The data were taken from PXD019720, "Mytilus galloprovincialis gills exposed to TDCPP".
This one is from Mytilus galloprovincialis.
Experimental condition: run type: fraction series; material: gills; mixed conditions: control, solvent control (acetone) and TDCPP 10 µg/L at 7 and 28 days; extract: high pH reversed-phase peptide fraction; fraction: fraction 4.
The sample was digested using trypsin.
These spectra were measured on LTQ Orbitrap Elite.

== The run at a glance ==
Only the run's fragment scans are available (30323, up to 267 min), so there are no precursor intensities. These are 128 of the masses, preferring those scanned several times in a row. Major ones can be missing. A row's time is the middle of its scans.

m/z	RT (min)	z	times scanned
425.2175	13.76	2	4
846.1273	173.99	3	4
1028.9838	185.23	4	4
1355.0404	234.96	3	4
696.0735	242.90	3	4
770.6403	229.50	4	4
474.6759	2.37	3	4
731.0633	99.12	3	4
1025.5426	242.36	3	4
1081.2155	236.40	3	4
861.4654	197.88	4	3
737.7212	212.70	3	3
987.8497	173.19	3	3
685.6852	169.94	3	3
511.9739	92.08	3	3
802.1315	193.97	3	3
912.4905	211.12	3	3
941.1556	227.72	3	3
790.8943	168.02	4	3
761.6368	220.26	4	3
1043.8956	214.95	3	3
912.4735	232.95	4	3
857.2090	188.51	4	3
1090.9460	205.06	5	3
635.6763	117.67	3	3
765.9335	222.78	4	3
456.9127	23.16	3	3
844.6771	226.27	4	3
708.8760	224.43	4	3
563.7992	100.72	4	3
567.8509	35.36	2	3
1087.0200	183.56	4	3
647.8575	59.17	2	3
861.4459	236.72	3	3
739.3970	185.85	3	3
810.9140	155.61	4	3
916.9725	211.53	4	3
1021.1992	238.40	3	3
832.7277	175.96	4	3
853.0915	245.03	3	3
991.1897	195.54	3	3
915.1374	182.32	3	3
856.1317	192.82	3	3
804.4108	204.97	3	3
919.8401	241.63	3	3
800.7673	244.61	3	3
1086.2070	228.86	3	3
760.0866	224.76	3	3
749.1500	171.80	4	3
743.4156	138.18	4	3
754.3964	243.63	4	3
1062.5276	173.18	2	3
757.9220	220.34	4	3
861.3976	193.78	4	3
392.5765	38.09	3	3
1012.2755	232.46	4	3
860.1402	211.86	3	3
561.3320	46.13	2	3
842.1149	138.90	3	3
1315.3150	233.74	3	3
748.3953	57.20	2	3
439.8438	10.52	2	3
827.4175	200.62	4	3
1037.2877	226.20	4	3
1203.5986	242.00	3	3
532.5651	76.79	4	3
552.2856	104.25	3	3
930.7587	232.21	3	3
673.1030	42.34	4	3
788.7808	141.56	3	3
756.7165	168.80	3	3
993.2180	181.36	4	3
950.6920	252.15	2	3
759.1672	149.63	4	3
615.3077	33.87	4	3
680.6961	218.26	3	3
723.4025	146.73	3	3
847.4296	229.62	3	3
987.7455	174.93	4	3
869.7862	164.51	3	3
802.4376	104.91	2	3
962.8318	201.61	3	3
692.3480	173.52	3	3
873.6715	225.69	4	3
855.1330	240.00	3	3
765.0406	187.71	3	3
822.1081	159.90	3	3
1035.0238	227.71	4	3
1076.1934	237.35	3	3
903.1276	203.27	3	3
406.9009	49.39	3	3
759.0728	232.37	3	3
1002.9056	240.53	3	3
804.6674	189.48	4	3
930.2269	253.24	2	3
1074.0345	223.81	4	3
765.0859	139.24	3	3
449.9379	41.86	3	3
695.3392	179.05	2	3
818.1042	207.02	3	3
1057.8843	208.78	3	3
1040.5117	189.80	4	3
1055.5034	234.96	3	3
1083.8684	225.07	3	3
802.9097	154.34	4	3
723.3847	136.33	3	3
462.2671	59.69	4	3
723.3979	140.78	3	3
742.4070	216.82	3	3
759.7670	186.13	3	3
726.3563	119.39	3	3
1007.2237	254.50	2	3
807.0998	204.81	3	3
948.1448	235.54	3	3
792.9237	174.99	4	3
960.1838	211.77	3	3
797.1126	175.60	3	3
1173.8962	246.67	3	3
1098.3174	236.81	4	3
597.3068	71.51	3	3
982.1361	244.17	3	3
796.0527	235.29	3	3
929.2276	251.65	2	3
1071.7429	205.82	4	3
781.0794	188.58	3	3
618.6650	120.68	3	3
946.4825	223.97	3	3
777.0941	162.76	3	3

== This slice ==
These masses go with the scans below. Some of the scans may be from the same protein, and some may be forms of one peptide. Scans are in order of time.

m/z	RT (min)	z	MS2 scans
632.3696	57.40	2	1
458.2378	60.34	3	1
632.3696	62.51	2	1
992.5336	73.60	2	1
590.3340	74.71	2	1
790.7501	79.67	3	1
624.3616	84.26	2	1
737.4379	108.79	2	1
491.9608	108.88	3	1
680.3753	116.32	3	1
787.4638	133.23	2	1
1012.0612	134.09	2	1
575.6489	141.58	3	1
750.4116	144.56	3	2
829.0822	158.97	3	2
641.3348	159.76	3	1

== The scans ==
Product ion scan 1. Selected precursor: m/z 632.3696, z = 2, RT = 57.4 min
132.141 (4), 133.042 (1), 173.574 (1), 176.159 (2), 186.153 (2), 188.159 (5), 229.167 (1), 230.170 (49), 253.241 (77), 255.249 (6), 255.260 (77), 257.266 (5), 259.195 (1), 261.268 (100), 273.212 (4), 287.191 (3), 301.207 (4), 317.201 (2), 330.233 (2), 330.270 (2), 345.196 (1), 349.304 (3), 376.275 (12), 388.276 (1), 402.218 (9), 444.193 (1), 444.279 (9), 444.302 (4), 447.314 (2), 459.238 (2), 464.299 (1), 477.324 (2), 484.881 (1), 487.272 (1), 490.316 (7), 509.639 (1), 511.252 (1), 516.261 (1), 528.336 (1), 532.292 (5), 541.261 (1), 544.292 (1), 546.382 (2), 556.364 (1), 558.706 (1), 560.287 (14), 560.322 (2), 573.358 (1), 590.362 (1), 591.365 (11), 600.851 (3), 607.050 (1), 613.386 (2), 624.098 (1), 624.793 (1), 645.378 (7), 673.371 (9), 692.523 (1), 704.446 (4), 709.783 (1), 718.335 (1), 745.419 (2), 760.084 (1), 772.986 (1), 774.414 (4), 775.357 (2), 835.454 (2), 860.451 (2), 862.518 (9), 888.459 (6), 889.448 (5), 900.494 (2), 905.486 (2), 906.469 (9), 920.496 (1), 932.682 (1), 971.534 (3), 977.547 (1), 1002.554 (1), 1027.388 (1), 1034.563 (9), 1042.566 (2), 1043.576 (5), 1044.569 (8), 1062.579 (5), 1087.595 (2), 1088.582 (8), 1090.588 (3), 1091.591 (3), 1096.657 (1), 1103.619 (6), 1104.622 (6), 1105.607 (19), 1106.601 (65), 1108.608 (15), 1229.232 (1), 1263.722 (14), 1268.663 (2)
Leading candidate: [+229.1629]-GN[+0.9840]GTITNK[+229.1629] - 90%
Source protein: LTD domain-containing protein (MGAL_10B025541, A0A8B6BUK4)
Ion assignments: 230.17 [whole tag], 259.20 [a(1)], 287.19 [b(1)], 376.28 [y(1)], 402.22 [b(2)], 459.24 [b(3)], 490.32 [y(2)], 532.29 [a(4)], 560.29 [b(4)], 573.36 [y(3)-H2O], 591.37 [y(3)], 645.38 [a(5)], 673.37 [b(5)], 704.45 [y(4)], 774.41 [b(6)], 862.52 [y(6)], 888.46 [b(7)], 977.55 [y(7)], 1263.72 [precursor]

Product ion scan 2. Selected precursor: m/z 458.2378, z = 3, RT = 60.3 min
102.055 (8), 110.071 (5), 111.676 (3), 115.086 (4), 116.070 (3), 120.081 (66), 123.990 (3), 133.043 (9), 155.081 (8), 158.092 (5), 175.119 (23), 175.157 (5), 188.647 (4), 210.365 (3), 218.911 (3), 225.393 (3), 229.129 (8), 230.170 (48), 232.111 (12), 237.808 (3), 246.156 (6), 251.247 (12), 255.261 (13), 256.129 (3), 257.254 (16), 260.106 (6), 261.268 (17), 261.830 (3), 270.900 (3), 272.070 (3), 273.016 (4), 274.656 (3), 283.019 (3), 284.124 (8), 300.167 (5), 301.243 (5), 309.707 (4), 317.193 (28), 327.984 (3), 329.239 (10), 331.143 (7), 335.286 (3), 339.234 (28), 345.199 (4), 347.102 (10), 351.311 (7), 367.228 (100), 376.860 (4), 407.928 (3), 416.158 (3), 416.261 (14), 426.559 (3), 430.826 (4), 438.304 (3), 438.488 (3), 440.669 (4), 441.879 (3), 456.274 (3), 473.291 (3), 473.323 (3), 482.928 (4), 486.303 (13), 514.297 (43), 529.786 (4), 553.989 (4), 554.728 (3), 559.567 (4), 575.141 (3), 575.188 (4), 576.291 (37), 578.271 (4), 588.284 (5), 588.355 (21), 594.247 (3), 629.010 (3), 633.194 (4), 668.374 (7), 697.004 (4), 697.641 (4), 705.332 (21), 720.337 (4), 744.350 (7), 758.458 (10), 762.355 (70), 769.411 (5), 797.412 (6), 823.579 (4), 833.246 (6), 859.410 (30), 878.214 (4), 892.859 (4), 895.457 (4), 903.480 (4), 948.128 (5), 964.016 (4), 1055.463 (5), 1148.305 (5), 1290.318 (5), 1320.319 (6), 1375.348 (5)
Leading candidate: [+229.1629]-HFPGEC[+57.0215]VAAR - 99%
Source protein: glutamine--fructose-6-phosphate transaminase (isomerizing) (MGAL_10B021185, A0A8B6F0E5)
Ion assignments: 102.06 [imm(E)], 110.07 [imm(H)], 120.08 [imm(F)], 133.04 [imm(C(cam))], 155.08 [internal PG], 158.09 [y(1)-NH3], 175.12 [y(1)], 229.13 [y(2)-NH3], 230.17 [whole tag], 232.11 [internal C[+57.0215]V-CO], 246.16 [y(2)], 260.11 [internal C[+57.0215]V], 284.12 [internal PGE], 300.17 [y(3)-NH3], 317.19 [y(3)], 331.14 [internal C[+57.0215]VA], 339.23 [a(1)], 347.10 [internal GEC[+57.0215]], 367.23 [b(1)], 416.26 [y(4)], 486.30 [a(2)], 514.30 [b(2)], 576.29 [y(5)], 668.37 [b(4)], 705.33 [y(6)], 744.35 [y(7)-H2O], 762.36 [y(7)], 797.41 [b(5)], 859.41 [y(8)]

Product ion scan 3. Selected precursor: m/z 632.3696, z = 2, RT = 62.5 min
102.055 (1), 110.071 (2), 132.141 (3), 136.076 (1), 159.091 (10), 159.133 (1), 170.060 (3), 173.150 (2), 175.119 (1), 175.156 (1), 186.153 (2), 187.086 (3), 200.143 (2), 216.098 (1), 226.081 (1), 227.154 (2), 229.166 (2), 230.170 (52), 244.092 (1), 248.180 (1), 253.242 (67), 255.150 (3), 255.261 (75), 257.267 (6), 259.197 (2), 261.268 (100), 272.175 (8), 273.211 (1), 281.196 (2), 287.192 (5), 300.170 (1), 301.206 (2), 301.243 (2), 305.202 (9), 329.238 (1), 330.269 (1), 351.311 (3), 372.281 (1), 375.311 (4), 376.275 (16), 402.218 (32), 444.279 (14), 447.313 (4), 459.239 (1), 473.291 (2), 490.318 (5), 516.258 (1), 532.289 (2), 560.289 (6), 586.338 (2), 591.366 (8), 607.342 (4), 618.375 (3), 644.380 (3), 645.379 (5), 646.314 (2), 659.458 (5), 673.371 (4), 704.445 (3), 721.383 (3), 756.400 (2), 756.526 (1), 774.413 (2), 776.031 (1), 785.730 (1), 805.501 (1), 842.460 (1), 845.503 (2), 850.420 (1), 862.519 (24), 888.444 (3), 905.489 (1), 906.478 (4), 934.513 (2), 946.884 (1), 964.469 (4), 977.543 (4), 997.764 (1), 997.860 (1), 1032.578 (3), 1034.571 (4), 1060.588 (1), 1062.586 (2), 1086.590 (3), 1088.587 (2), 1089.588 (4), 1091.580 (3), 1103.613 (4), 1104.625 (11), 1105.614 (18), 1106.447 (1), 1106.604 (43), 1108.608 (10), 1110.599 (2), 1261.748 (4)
The same precursor as scan 1, but 5 min later. Recurring here: scan 1's b(5), b(6), y(1), y(2), y(3), y(4), y(6) and y(7).
Leading candidate: [+229.1629]-GN[+0.9840]GTITNK[+229.1629] - 99%
Source protein: LTD domain-containing protein (MGAL_10B025541, A0A8B6BUK4)
Ion assignments: 230.17 [whole tag], 259.20 [a(1)], 287.19 [b(1)], 376.28 [y(1)], 402.22 [b(2)], 459.24 [b(3)], 473.29 [y(2)-NH3], 490.32 [y(2)], 532.29 [a(4)], 560.29 [b(4)], 591.37 [y(3)], 645.38 [a(5)], 673.37 [b(5)], 704.45 [y(4)], 774.41 [b(6)], 805.50 [y(5)], 862.52 [y(6)], 977.54 [y(7)]

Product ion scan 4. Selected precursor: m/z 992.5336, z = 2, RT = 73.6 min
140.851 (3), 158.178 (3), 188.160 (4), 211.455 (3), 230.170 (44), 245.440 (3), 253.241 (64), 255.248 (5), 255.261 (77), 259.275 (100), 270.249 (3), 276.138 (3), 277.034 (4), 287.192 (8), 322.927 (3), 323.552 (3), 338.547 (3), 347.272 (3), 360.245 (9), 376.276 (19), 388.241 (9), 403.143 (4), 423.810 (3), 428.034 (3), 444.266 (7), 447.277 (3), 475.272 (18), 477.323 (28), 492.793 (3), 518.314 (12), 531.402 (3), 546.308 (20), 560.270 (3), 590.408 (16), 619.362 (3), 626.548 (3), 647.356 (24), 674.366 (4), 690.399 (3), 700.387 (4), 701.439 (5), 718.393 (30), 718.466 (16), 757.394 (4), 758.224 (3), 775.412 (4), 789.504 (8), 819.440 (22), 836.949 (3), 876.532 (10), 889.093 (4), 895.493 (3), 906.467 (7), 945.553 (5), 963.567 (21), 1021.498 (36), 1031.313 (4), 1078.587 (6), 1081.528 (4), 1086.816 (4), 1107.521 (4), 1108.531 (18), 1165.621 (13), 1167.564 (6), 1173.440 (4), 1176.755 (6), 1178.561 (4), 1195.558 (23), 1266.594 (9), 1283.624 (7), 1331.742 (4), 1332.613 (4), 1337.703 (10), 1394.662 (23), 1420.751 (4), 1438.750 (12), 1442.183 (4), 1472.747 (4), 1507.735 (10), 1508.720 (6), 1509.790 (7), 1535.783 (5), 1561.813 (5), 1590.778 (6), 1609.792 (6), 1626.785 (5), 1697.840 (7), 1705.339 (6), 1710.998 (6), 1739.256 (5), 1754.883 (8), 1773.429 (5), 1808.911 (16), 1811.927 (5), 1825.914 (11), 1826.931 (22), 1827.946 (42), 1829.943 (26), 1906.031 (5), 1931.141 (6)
Leading candidate: [+229.1629]-GTSATATSDSSAQLTK[+229.1629] - 99%
Source protein: Ubiquinol-cytochrome c reductase core subunit 2 (MGAL_10B022994, A0A8B6BL03)
Ion assignments: 230.17 [whole tag], 287.19 [b(1)], 360.25 [a(2)], 376.28 [y(1)], 388.24 [b(2)], 447.28 [a(3)], 475.27 [b(3)], 477.32 [y(2)], 518.31 [a(4)], 546.31 [b(4)], 590.41 [y(3)], 619.36 [a(5)], 647.36 [b(5)], 690.40 [a(6)], 700.39 [b(6)-H2O], 701.44 [y(4)-NH3], 718.39 [b(6)], 718.47 [y(4)], 789.50 [y(5)], 819.44 [b(7)], 876.53 [y(6)], 906.47 [b(8)], 945.55 [y(7)-H2O], 963.57 [y(7)], 1021.50 [b(9)], 1078.59 [y(8)], 1108.53 [b(10)], 1165.62 [y(9)], 1167.56 [a(11)], 1195.56 [b(11)], 1266.59 [b(12)], 1337.70 [y(11)], 1394.66 [b(13)], 1420.75 [y(12)-H2O], 1438.75 [y(12)], 1507.74 [b(14)], 1509.79 [y(13)], 1590.78 [b(15)-H2O]

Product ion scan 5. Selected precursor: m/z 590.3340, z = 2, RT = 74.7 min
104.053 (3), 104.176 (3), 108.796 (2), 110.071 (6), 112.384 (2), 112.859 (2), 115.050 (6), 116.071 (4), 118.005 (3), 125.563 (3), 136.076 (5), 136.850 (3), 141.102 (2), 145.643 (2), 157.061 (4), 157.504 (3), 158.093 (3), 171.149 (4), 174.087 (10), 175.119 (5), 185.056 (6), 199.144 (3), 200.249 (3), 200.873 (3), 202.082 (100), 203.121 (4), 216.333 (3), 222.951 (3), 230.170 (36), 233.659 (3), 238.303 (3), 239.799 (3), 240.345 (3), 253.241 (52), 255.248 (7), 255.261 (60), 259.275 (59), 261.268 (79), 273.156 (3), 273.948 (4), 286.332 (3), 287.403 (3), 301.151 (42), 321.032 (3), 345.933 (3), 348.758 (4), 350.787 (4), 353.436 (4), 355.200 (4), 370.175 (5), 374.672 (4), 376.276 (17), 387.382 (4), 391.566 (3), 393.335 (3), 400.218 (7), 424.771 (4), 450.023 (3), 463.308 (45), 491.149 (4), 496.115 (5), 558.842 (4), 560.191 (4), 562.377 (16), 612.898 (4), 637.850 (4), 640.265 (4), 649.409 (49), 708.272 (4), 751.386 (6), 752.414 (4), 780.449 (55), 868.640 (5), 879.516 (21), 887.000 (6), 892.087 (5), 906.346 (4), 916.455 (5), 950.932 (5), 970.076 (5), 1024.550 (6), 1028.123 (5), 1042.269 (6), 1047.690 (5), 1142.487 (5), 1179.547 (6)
Leading candidate: SNVVMSVSK[+229.1629] - 99%
Source protein: ATP synthase F0 subunit 8 (A0A6C0SHV8)
Ion assignments: 104.05 [imm(M)], 171.15 [internal VV-CO], 174.09 [a(2)], 185.06 [b(2)-NH3], 199.14 [internal VV], 202.08 [b(2)], 230.17 [whole tag], 273.16 [a(3)], 301.15 [b(3)], 376.28 [y(1)], 400.22 [b(4)], 463.31 [y(2)], 562.38 [y(3)], 649.41 [y(4)], 780.45 [y(5)], 879.52 [y(6)]

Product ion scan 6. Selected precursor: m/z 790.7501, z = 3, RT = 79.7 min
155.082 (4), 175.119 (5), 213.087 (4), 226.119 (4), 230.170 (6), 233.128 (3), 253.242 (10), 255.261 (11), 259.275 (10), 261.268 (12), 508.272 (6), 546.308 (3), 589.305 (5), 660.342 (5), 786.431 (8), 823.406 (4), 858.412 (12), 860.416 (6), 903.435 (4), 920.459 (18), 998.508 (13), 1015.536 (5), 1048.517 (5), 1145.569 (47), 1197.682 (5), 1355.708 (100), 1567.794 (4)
Leading candidate: [+229.1629]-SQTTRPDPIPGAPYAGASAQR - 99%
Source protein: LTD domain-containing protein (MGAL_10B025541, A0A8B6BUK4)
Ion assignments: 155.08 [internal PG], 175.12 [y(1)], 213.09 [internal PD], 226.12 [internal PGA], 230.17 [whole tag], 508.27 [b(7)²⁺], 546.31 [b(3)], 589.31 [y(6)], 660.34 [y(7)], 786.43 [b(5)-NH3], 823.41 [y(8)], 903.44 [y(9)-NH3], 920.46 [y(9)], 998.51 [b(7)-NH3], 1015.54 [b(7)], 1048.52 [y(11)], 1145.57 [y(12)], 1355.71 [y(14)], 1567.79 [y(16)]

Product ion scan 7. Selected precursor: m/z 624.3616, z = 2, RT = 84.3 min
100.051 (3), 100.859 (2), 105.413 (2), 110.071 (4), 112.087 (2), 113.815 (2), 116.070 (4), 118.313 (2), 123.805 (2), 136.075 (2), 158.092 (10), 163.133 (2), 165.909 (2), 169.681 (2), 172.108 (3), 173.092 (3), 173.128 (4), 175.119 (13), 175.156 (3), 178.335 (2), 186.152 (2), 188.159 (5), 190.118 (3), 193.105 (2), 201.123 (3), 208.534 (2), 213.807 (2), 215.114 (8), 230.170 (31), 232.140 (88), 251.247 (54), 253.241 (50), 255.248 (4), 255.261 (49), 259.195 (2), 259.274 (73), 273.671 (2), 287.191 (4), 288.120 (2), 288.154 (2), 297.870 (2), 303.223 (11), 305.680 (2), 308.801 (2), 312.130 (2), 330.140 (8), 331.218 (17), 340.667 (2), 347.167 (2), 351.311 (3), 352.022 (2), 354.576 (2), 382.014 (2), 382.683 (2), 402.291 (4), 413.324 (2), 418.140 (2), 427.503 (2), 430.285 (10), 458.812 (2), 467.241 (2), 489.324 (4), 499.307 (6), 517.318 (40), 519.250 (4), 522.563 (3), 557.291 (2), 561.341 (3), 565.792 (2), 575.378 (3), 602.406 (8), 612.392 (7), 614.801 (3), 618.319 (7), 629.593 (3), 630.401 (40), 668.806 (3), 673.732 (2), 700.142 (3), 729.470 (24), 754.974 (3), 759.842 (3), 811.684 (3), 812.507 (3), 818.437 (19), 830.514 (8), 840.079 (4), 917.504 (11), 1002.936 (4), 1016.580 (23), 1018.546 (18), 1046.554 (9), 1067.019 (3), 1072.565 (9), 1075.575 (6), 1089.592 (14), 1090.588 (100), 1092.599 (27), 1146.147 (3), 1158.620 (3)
Leading candidate: [+229.1629]-TVSIVTADGR - 99%
Source protein: U6 snRNA-associated Sm-like protein LSm8 (LSM8, A0A8B6DZU9)
Ion assignments: 112.09 [imm(R-NH3)], 158.09 [y(1)-NH3], 175.12 [y(1)], 215.11 [y(2)-NH3], 230.17 [whole tag], 232.14 [y(2)], 288.12 [internal TAD], 303.22 [a(1)], 330.14 [y(3)-NH3], 331.22 [b(1)], 347.17 [y(3)], 402.29 [a(2)], 430.29 [b(2)], 489.32 [a(3)], 499.31 [b(3)-H2O], 517.32 [b(3)], 519.25 [y(5)], 602.41 [a(4)], 612.39 [b(4)-H2O], 618.32 [y(6)], 630.40 [b(4)], 729.47 [b(5)], 812.51 [b(6)-H2O], 818.44 [y(8)], 830.51 [b(6)], 917.50 [y(9)], 1016.58 [b(8)]

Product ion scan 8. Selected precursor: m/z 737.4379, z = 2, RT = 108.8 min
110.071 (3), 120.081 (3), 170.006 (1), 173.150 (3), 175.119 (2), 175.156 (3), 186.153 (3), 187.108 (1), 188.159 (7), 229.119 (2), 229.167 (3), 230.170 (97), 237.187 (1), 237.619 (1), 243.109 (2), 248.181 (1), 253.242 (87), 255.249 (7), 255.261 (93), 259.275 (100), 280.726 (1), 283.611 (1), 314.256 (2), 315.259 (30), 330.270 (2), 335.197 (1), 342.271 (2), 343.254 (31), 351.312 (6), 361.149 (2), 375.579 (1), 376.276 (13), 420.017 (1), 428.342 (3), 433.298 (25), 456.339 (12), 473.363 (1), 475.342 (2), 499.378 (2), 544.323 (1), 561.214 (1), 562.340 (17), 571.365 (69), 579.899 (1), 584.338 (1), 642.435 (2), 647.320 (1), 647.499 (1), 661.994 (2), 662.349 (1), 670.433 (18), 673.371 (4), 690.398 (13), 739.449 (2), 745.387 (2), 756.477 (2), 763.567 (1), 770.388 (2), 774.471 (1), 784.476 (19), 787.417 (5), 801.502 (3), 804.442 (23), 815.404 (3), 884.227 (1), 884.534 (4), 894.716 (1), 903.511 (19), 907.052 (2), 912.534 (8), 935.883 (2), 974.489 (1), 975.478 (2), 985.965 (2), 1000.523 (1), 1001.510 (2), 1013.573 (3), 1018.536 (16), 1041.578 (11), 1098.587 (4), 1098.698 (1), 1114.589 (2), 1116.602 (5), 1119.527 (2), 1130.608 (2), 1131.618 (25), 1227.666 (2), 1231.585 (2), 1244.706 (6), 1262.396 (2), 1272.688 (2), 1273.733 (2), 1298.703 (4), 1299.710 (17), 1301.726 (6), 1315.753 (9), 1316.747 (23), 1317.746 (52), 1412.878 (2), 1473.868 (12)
Leading candidate: [+229.1629]-ILDVNQEGK[+229.1629] - 99%
Source protein: LTD domain-containing protein (MGAL_10B025541, A0A8B6BUK4)
Ion assignments: 230.17 [whole tag], 315.26 [a(1)], 343.25 [b(1)], 376.28 [y(1)], 428.34 [a(2)], 433.30 [y(2)], 456.34 [b(2)], 562.34 [y(3)], 571.37 [b(3)], 642.44 [a(4)], 670.43 [b(4)], 673.37 [y(4)-NH3], 690.40 [y(4)], 756.48 [a(5)], 784.48 [b(5)], 787.42 [y(5)-NH3], 804.44 [y(5)], 903.51 [y(6)], 912.53 [b(6)], 1000.52 [y(7)-H2O], 1001.51 [y(7)-NH3], 1018.54 [y(7)], 1041.58 [b(7)], 1114.59 [y(8)-NH3], 1131.62 [y(8)], 1473.87 [precursor]

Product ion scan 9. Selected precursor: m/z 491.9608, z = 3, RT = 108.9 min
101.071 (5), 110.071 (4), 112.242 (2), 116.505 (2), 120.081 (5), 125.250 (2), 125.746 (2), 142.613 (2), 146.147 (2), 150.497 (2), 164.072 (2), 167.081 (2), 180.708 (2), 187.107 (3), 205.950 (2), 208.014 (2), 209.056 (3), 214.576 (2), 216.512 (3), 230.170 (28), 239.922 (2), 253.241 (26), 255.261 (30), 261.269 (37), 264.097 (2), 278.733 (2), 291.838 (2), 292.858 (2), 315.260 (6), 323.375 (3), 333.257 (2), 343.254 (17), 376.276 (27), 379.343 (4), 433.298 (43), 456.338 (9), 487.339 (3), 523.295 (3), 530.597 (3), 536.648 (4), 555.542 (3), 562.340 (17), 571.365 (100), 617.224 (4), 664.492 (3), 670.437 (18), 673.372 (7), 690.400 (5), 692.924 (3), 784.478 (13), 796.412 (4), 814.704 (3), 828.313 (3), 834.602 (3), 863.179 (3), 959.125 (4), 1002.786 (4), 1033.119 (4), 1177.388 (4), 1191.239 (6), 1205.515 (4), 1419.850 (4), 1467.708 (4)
Same neutral mass as scan 8, at another charge and at about the same time. Shared peaks include that scan's b(2), b(3), b(4), b(5), y(1), y(2), y(3) and y(4).
Leading candidate: [+229.1629]-ILDVNQEGK[+229.1629] - 99%
Source protein: LTD domain-containing protein (MGAL_10B025541, A0A8B6BUK4)
Ion assignments: 101.07 [imm(Q)], 230.17 [whole tag], 315.26 [a(1)], 343.25 [b(1)], 376.28 [y(1)], 433.30 [y(2)], 456.34 [b(2)], 562.34 [y(3)], 571.37 [b(3)], 670.44 [b(4)], 673.37 [y(4)-NH3], 690.40 [y(4)], 784.48 [b(5)]

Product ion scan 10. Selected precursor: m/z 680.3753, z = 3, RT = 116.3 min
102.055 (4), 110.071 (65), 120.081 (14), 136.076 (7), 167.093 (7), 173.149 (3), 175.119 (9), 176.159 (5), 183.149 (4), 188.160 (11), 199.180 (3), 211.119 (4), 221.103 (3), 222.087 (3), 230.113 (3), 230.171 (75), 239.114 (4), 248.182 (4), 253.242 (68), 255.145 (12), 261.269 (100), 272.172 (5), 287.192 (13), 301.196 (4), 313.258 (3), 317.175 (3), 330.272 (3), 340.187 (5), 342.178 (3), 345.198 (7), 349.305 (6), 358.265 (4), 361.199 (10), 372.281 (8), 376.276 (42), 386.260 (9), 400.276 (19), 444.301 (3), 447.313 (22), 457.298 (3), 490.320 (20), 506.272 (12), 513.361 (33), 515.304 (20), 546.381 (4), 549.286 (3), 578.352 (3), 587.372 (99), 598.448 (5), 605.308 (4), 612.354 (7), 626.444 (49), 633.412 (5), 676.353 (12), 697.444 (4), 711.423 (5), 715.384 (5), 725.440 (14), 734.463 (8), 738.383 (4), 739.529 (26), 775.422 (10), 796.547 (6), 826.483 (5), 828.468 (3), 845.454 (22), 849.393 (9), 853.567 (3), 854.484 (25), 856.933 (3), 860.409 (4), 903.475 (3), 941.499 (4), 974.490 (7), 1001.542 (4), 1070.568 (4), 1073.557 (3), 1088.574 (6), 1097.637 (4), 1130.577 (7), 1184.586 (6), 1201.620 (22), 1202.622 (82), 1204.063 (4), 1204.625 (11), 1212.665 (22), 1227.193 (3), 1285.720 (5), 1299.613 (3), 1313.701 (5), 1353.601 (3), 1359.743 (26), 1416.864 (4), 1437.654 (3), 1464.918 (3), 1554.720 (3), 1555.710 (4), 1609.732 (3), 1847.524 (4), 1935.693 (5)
Leading candidate: [+229.1629]-M[+15.9949]IDAVQTSDVTSVAK[+229.1629] - 90%
Source protein: Ubiquinol-cytochrome c reductase core subunit 2 (MGAL_10B022994, A0A8B6BL03)
Ion assignments: 230.17 [whole tag], 358.27 [y(1)-H2O], 376.28 [y(1)], 447.31 [y(2)], 546.38 [y(3)], 612.35 [b(4)-CH4SO], 633.41 [y(4)], 676.35 [b(4)], 711.42 [b(5)-CH4SO], 734.46 [y(5)], 775.42 [b(5)], 903.48 [b(6)], 1073.56 [b(8)-H2O]
Probably co-isolated: [+229.1629]-GIILIGGEDDTHPNK[+229.1629] (3+), giving 400.28 [b(2)], 490.32 [y(2)], 513.36 [b(3)], 587.37 [y(3)], 626.44 [b(4)], 739.53 [b(5)], 796.55 [b(6)], 853.57 [b(7)], 1097.64 [b(9)], 1212.67 [b(10)]

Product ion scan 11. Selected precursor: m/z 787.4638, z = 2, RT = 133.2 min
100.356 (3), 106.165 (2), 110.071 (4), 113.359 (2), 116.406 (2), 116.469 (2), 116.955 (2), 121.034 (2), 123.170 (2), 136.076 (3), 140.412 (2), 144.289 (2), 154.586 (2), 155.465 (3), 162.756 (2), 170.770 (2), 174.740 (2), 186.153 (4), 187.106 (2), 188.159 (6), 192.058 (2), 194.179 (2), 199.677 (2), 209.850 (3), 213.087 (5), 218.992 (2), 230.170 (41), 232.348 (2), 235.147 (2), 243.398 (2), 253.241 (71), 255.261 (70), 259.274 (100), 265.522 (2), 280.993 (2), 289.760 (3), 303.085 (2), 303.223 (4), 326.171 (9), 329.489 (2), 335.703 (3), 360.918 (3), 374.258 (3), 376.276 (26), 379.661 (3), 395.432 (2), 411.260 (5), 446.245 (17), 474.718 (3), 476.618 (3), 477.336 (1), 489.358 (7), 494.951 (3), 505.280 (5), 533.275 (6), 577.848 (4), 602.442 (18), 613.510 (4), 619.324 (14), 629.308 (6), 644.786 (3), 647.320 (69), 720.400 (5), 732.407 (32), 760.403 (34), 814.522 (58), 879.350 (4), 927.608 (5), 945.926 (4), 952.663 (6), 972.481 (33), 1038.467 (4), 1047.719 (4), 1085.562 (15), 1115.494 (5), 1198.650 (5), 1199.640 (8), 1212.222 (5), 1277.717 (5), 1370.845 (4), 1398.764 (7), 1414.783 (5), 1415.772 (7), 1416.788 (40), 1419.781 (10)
Leading candidate: [+229.1629]-TDSNIPDLIK[+229.1629] - 99%
Source protein: LTD domain-containing protein (MGAL_10B025541, A0A8B6BUK4)
Ion assignments: 230.17 [whole tag], 303.22 [a(1)], 326.17 [internal IPD], 376.28 [y(1)], 446.25 [b(2)], 489.36 [y(2)], 505.28 [a(3)], 533.28 [b(3)], 602.44 [y(3)], 619.32 [a(4)], 629.31 [b(4)-H2O], 647.32 [b(4)], 732.41 [a(5)], 760.40 [b(5)], 814.52 [y(5)], 927.61 [y(6)], 972.48 [b(7)], 1085.56 [b(8)], 1198.65 [b(9)]

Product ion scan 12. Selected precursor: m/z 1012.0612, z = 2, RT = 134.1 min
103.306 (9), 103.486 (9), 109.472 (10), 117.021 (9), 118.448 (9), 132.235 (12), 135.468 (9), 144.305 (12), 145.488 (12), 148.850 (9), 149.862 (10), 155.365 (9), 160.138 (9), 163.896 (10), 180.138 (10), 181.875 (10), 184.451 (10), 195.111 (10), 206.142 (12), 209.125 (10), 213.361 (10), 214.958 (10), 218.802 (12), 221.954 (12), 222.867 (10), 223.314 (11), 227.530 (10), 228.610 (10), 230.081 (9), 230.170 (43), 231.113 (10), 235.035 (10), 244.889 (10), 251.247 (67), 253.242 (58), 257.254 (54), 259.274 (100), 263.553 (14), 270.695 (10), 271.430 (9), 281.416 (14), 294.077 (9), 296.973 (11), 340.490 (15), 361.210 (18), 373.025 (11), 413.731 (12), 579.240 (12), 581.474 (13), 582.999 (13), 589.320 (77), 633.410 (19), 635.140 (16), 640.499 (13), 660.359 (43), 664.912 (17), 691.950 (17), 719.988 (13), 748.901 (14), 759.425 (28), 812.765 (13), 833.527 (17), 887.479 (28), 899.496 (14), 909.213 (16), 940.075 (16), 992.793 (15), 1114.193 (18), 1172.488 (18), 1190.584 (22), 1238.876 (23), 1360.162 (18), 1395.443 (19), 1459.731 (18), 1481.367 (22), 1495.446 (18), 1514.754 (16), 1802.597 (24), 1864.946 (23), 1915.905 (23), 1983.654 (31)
Compared with scan 10, the neutral mass is about 16.00 Da lighter. Recurring here: scan 10's y(4). Moved by the same mass: that scan's b(4) to 660.36, b(5) to 759.43, b(6) to 887.48.
Leading candidate: [+229.1629]-MIDAVQTSDVTSVAK[+229.1629] - 99%
Source protein: Ubiquinol-cytochrome c reductase core subunit 2 (MGAL_10B022994, A0A8B6BL03)
Ion assignments: 230.17 [whole tag], 361.21 [b(1)], 589.32 [b(3)], 633.41 [y(4)], 660.36 [b(4)], 759.43 [b(5)], 833.53 [y(6)], 887.48 [b(6)], 1190.58 [b(9)], 1459.73 [b(12)-H2O]

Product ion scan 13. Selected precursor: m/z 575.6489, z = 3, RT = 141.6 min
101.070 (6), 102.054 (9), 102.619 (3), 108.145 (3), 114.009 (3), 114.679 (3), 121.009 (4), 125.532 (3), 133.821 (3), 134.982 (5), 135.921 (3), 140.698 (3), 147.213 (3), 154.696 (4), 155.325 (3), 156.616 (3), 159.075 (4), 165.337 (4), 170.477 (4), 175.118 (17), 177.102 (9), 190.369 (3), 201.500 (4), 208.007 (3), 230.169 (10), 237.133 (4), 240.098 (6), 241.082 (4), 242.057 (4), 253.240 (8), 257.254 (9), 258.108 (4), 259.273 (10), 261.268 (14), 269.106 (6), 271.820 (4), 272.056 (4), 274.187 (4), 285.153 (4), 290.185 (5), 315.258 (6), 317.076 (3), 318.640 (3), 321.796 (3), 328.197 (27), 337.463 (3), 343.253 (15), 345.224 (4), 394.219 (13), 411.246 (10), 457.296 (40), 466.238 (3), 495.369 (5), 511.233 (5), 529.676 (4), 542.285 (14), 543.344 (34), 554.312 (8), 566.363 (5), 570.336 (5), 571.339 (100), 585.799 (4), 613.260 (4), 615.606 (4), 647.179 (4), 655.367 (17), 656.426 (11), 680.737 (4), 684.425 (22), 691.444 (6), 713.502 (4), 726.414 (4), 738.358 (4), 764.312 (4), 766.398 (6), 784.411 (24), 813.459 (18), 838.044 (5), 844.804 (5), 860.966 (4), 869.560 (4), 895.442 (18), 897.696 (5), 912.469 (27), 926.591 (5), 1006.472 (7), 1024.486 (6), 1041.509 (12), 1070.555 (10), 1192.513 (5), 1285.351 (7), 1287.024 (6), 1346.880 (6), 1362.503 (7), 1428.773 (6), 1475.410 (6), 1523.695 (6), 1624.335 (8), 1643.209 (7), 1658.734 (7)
Leading candidate: [+229.1629]-INNLEQELMHVR - 99%
Source protein: LTD domain-containing protein (MGAL_10B025541, A0A8B6BUK4)
Ion assignments: 101.07 [imm(Q)], 102.05 [imm(E)], 175.12 [y(1)], 230.17 [whole tag], 237.13 [internal HV], 240.10 [internal EQ-H2O], 258.11 [internal EQ], 269.11 [internal MH], 274.19 [y(2)], 315.26 [a(1)], 343.25 [b(1)], 394.22 [y(3)-NH3], 411.25 [y(3)], 457.30 [b(2)], 511.23 [internal ELMH], 542.29 [y(4)], 543.34 [a(3)], 554.31 [b(3)-NH3], 571.34 [b(3)], 655.37 [y(5)], 656.43 [a(4)], 684.43 [b(4)], 766.40 [y(6)-H2O], 784.41 [y(6)], 813.46 [b(5)], 895.44 [y(7)-NH3], 912.47 [y(7)], 1024.49 [y(8)-NH3], 1041.51 [y(8)], 1070.56 [b(7)]

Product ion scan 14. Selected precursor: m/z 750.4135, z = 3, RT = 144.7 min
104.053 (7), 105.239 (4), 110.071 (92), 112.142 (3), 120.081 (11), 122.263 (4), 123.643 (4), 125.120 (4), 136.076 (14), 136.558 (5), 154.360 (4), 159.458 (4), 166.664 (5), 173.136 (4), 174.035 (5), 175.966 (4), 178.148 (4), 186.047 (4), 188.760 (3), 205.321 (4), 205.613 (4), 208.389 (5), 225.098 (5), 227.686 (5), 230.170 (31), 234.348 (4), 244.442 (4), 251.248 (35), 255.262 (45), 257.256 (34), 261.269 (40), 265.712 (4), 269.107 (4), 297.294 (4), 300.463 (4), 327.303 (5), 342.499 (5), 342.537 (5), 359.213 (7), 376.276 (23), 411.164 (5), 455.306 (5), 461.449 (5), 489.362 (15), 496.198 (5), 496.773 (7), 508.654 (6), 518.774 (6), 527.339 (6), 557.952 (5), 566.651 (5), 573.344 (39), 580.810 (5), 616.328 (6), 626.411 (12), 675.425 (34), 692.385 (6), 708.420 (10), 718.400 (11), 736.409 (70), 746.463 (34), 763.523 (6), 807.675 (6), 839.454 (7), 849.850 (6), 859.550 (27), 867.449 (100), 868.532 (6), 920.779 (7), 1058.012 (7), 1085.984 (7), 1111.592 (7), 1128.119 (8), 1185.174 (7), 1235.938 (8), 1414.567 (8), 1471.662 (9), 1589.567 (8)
Leading candidate: [+229.1629]-ELTYMHSEGILAGELK[+229.1629] - 99%
Source protein: glutamine--fructose-6-phosphate transaminase (isomerizing) (MGAL_10B021185, A0A8B6F0E5)
Ion assignments: 104.05 [imm(M)], 110.07 [imm(H)], 136.08 [imm(Y)], 225.10 [internal HS], 230.17 [whole tag], 269.11 [internal MH], 359.21 [b(1)], 376.28 [y(1)], 411.16 [internal HSEG], 489.36 [y(2)], 573.34 [b(3)], 675.43 [y(4)], 718.40 [b(4)-H2O], 736.41 [b(4)], 746.46 [y(5)], 839.45 [a(5)], 859.55 [y(6)], 867.45 [b(5)]

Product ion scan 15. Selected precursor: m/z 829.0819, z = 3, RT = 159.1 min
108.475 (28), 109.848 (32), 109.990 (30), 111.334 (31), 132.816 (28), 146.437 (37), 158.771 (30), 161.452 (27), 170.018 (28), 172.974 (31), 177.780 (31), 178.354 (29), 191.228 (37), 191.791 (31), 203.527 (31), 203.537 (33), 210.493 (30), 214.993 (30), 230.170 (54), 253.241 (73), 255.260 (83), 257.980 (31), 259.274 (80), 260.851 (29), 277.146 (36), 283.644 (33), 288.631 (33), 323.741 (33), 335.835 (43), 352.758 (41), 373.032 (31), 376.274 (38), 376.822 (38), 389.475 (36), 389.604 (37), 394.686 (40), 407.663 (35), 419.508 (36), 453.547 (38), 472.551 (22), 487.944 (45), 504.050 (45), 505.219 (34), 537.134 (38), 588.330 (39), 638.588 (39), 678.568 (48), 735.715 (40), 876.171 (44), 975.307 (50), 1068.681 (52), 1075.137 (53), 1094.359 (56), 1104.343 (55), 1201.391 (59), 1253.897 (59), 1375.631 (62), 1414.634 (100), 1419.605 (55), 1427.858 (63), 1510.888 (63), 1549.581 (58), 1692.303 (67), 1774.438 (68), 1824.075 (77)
Leading candidate: none found

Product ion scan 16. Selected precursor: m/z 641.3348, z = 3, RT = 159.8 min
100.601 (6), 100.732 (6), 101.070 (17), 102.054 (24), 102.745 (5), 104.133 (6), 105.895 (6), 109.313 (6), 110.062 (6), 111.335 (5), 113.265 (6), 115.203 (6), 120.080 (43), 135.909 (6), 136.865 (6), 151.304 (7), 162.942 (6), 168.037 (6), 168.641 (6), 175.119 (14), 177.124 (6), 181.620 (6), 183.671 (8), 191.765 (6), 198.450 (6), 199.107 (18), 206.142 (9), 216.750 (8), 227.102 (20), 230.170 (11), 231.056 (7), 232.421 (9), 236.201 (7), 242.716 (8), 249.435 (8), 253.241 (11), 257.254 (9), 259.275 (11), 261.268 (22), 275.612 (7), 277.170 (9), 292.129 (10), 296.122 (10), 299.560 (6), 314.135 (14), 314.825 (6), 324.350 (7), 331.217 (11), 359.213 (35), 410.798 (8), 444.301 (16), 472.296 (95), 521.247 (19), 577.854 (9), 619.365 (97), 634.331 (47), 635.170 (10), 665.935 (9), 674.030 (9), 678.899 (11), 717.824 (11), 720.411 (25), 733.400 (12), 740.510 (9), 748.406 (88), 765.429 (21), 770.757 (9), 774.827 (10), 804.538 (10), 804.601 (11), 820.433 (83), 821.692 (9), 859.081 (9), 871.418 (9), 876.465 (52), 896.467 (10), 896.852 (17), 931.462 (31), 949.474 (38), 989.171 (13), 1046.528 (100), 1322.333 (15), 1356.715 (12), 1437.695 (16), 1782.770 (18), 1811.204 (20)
Leading candidate: [+229.1629]-EIFEQPESVINTMR - 99%
Source protein: glutamine--fructose-6-phosphate transaminase (isomerizing) (MGAL_10B021185, A0A8B6F0E5)
Ion assignments: 101.07 [imm(Q)], 102.05 [imm(E)], 120.08 [imm(F)], 175.12 [y(1)], 199.11 [internal PE-CO], 227.10 [internal PE], 230.17 [whole tag], 296.12 [internal PES-H2O], 314.14 [internal PES], 331.22 [a(1)], 359.21 [b(1)], 444.30 [a(2)], 472.30 [b(2)], 521.25 [y(4)], 619.37 [b(3)], 634.33 [y(5)], 720.41 [a(4)], 733.40 [y(6)], 748.41 [b(4)], 820.43 [y(7)], 876.47 [b(5)], 931.46 [y(8)-H2O], 949.47 [y(8)], 1046.53 [y(9)]

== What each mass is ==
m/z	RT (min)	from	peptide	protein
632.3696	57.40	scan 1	[+229.1629]-GN[+0.9840]GTITNK[+229.1629]	LTD domain-containing protein (A0A8B6BUK4)
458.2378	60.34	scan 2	[+229.1629]-HFPGEC[+57.0215]VAAR	glutamine--fructose-6-phosphate transaminase (isomerizing) (A0A8B6F0E5)
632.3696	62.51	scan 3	[+229.1629]-GN[+0.9840]GTITNK[+229.1629]	LTD domain-containing protein (A0A8B6BUK4)
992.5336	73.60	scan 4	[+229.1629]-GTSATATSDSSAQLTK[+229.1629]	Ubiquinol-cytochrome c reductase core subunit 2 (A0A8B6BL03)
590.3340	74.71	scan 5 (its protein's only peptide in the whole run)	SNVVMSVSK[+229.1629]	ATP synthase F0 subunit 8 (A0A6C0SHV8) (rests on one peptide)
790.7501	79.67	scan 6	[+229.1629]-SQTTRPDPIPGAPYAGASAQR	LTD domain-containing protein (A0A8B6BUK4)
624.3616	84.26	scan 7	[+229.1629]-TVSIVTADGR	LSM8
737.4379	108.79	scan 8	[+229.1629]-ILDVNQEGK[+229.1629]	LTD domain-containing protein (A0A8B6BUK4)
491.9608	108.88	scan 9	[+229.1629]-ILDVNQEGK[+229.1629]	LTD domain-containing protein (A0A8B6BUK4)
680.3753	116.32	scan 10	[+229.1629]-M[+15.9949]IDAVQTSDVTSVAK[+229.1629]	Ubiquinol-cytochrome c reductase core subunit 2 (A0A8B6BL03)
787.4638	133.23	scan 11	[+229.1629]-TDSNIPDLIK[+229.1629]	LTD domain-containing protein (A0A8B6BUK4)
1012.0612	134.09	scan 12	[+229.1629]-MIDAVQTSDVTSVAK[+229.1629]	Ubiquinol-cytochrome c reductase core subunit 2 (A0A8B6BL03)
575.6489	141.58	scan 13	[+229.1629]-INNLEQELMHVR	LTD domain-containing protein (A0A8B6BUK4)
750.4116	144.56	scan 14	[+229.1629]-ELTYMHSEGILAGELK[+229.1629]	glutamine--fructose-6-phosphate transaminase (isomerizing) (A0A8B6F0E5)
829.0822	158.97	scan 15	unknown	-
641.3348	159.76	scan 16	[+229.1629]-EIFEQPESVINTMR	glutamine--fructose-6-phosphate transaminase (isomerizing) (A0A8B6F0E5)

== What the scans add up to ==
- Scans 1, 3, 6, 8, 9, 11 and 13: 5 peptides of LTD domain-containing protein (MGAL_10B025541, A0A8B6BUK4). These scans cover residues 346-357, 446-455, 804-812, 1012-1032 and 1049-1056 of its 1108 residues.
- Scans 2, 14 and 16: 3 peptides of glutamine--fructose-6-phosphate transaminase (isomerizing) (MGAL_10B021185, A0A8B6F0E5). These scans cover residues 25-34, 169-182 and 402-417 of its 524 residues.
- Scans 4, 10 and 12: 2 peptides of Ubiquinol-cytochrome c reductase core subunit 2 (MGAL_10B022994, A0A8B6BL03). These scans cover residues 19-34 and 422-436 of its 462 residues.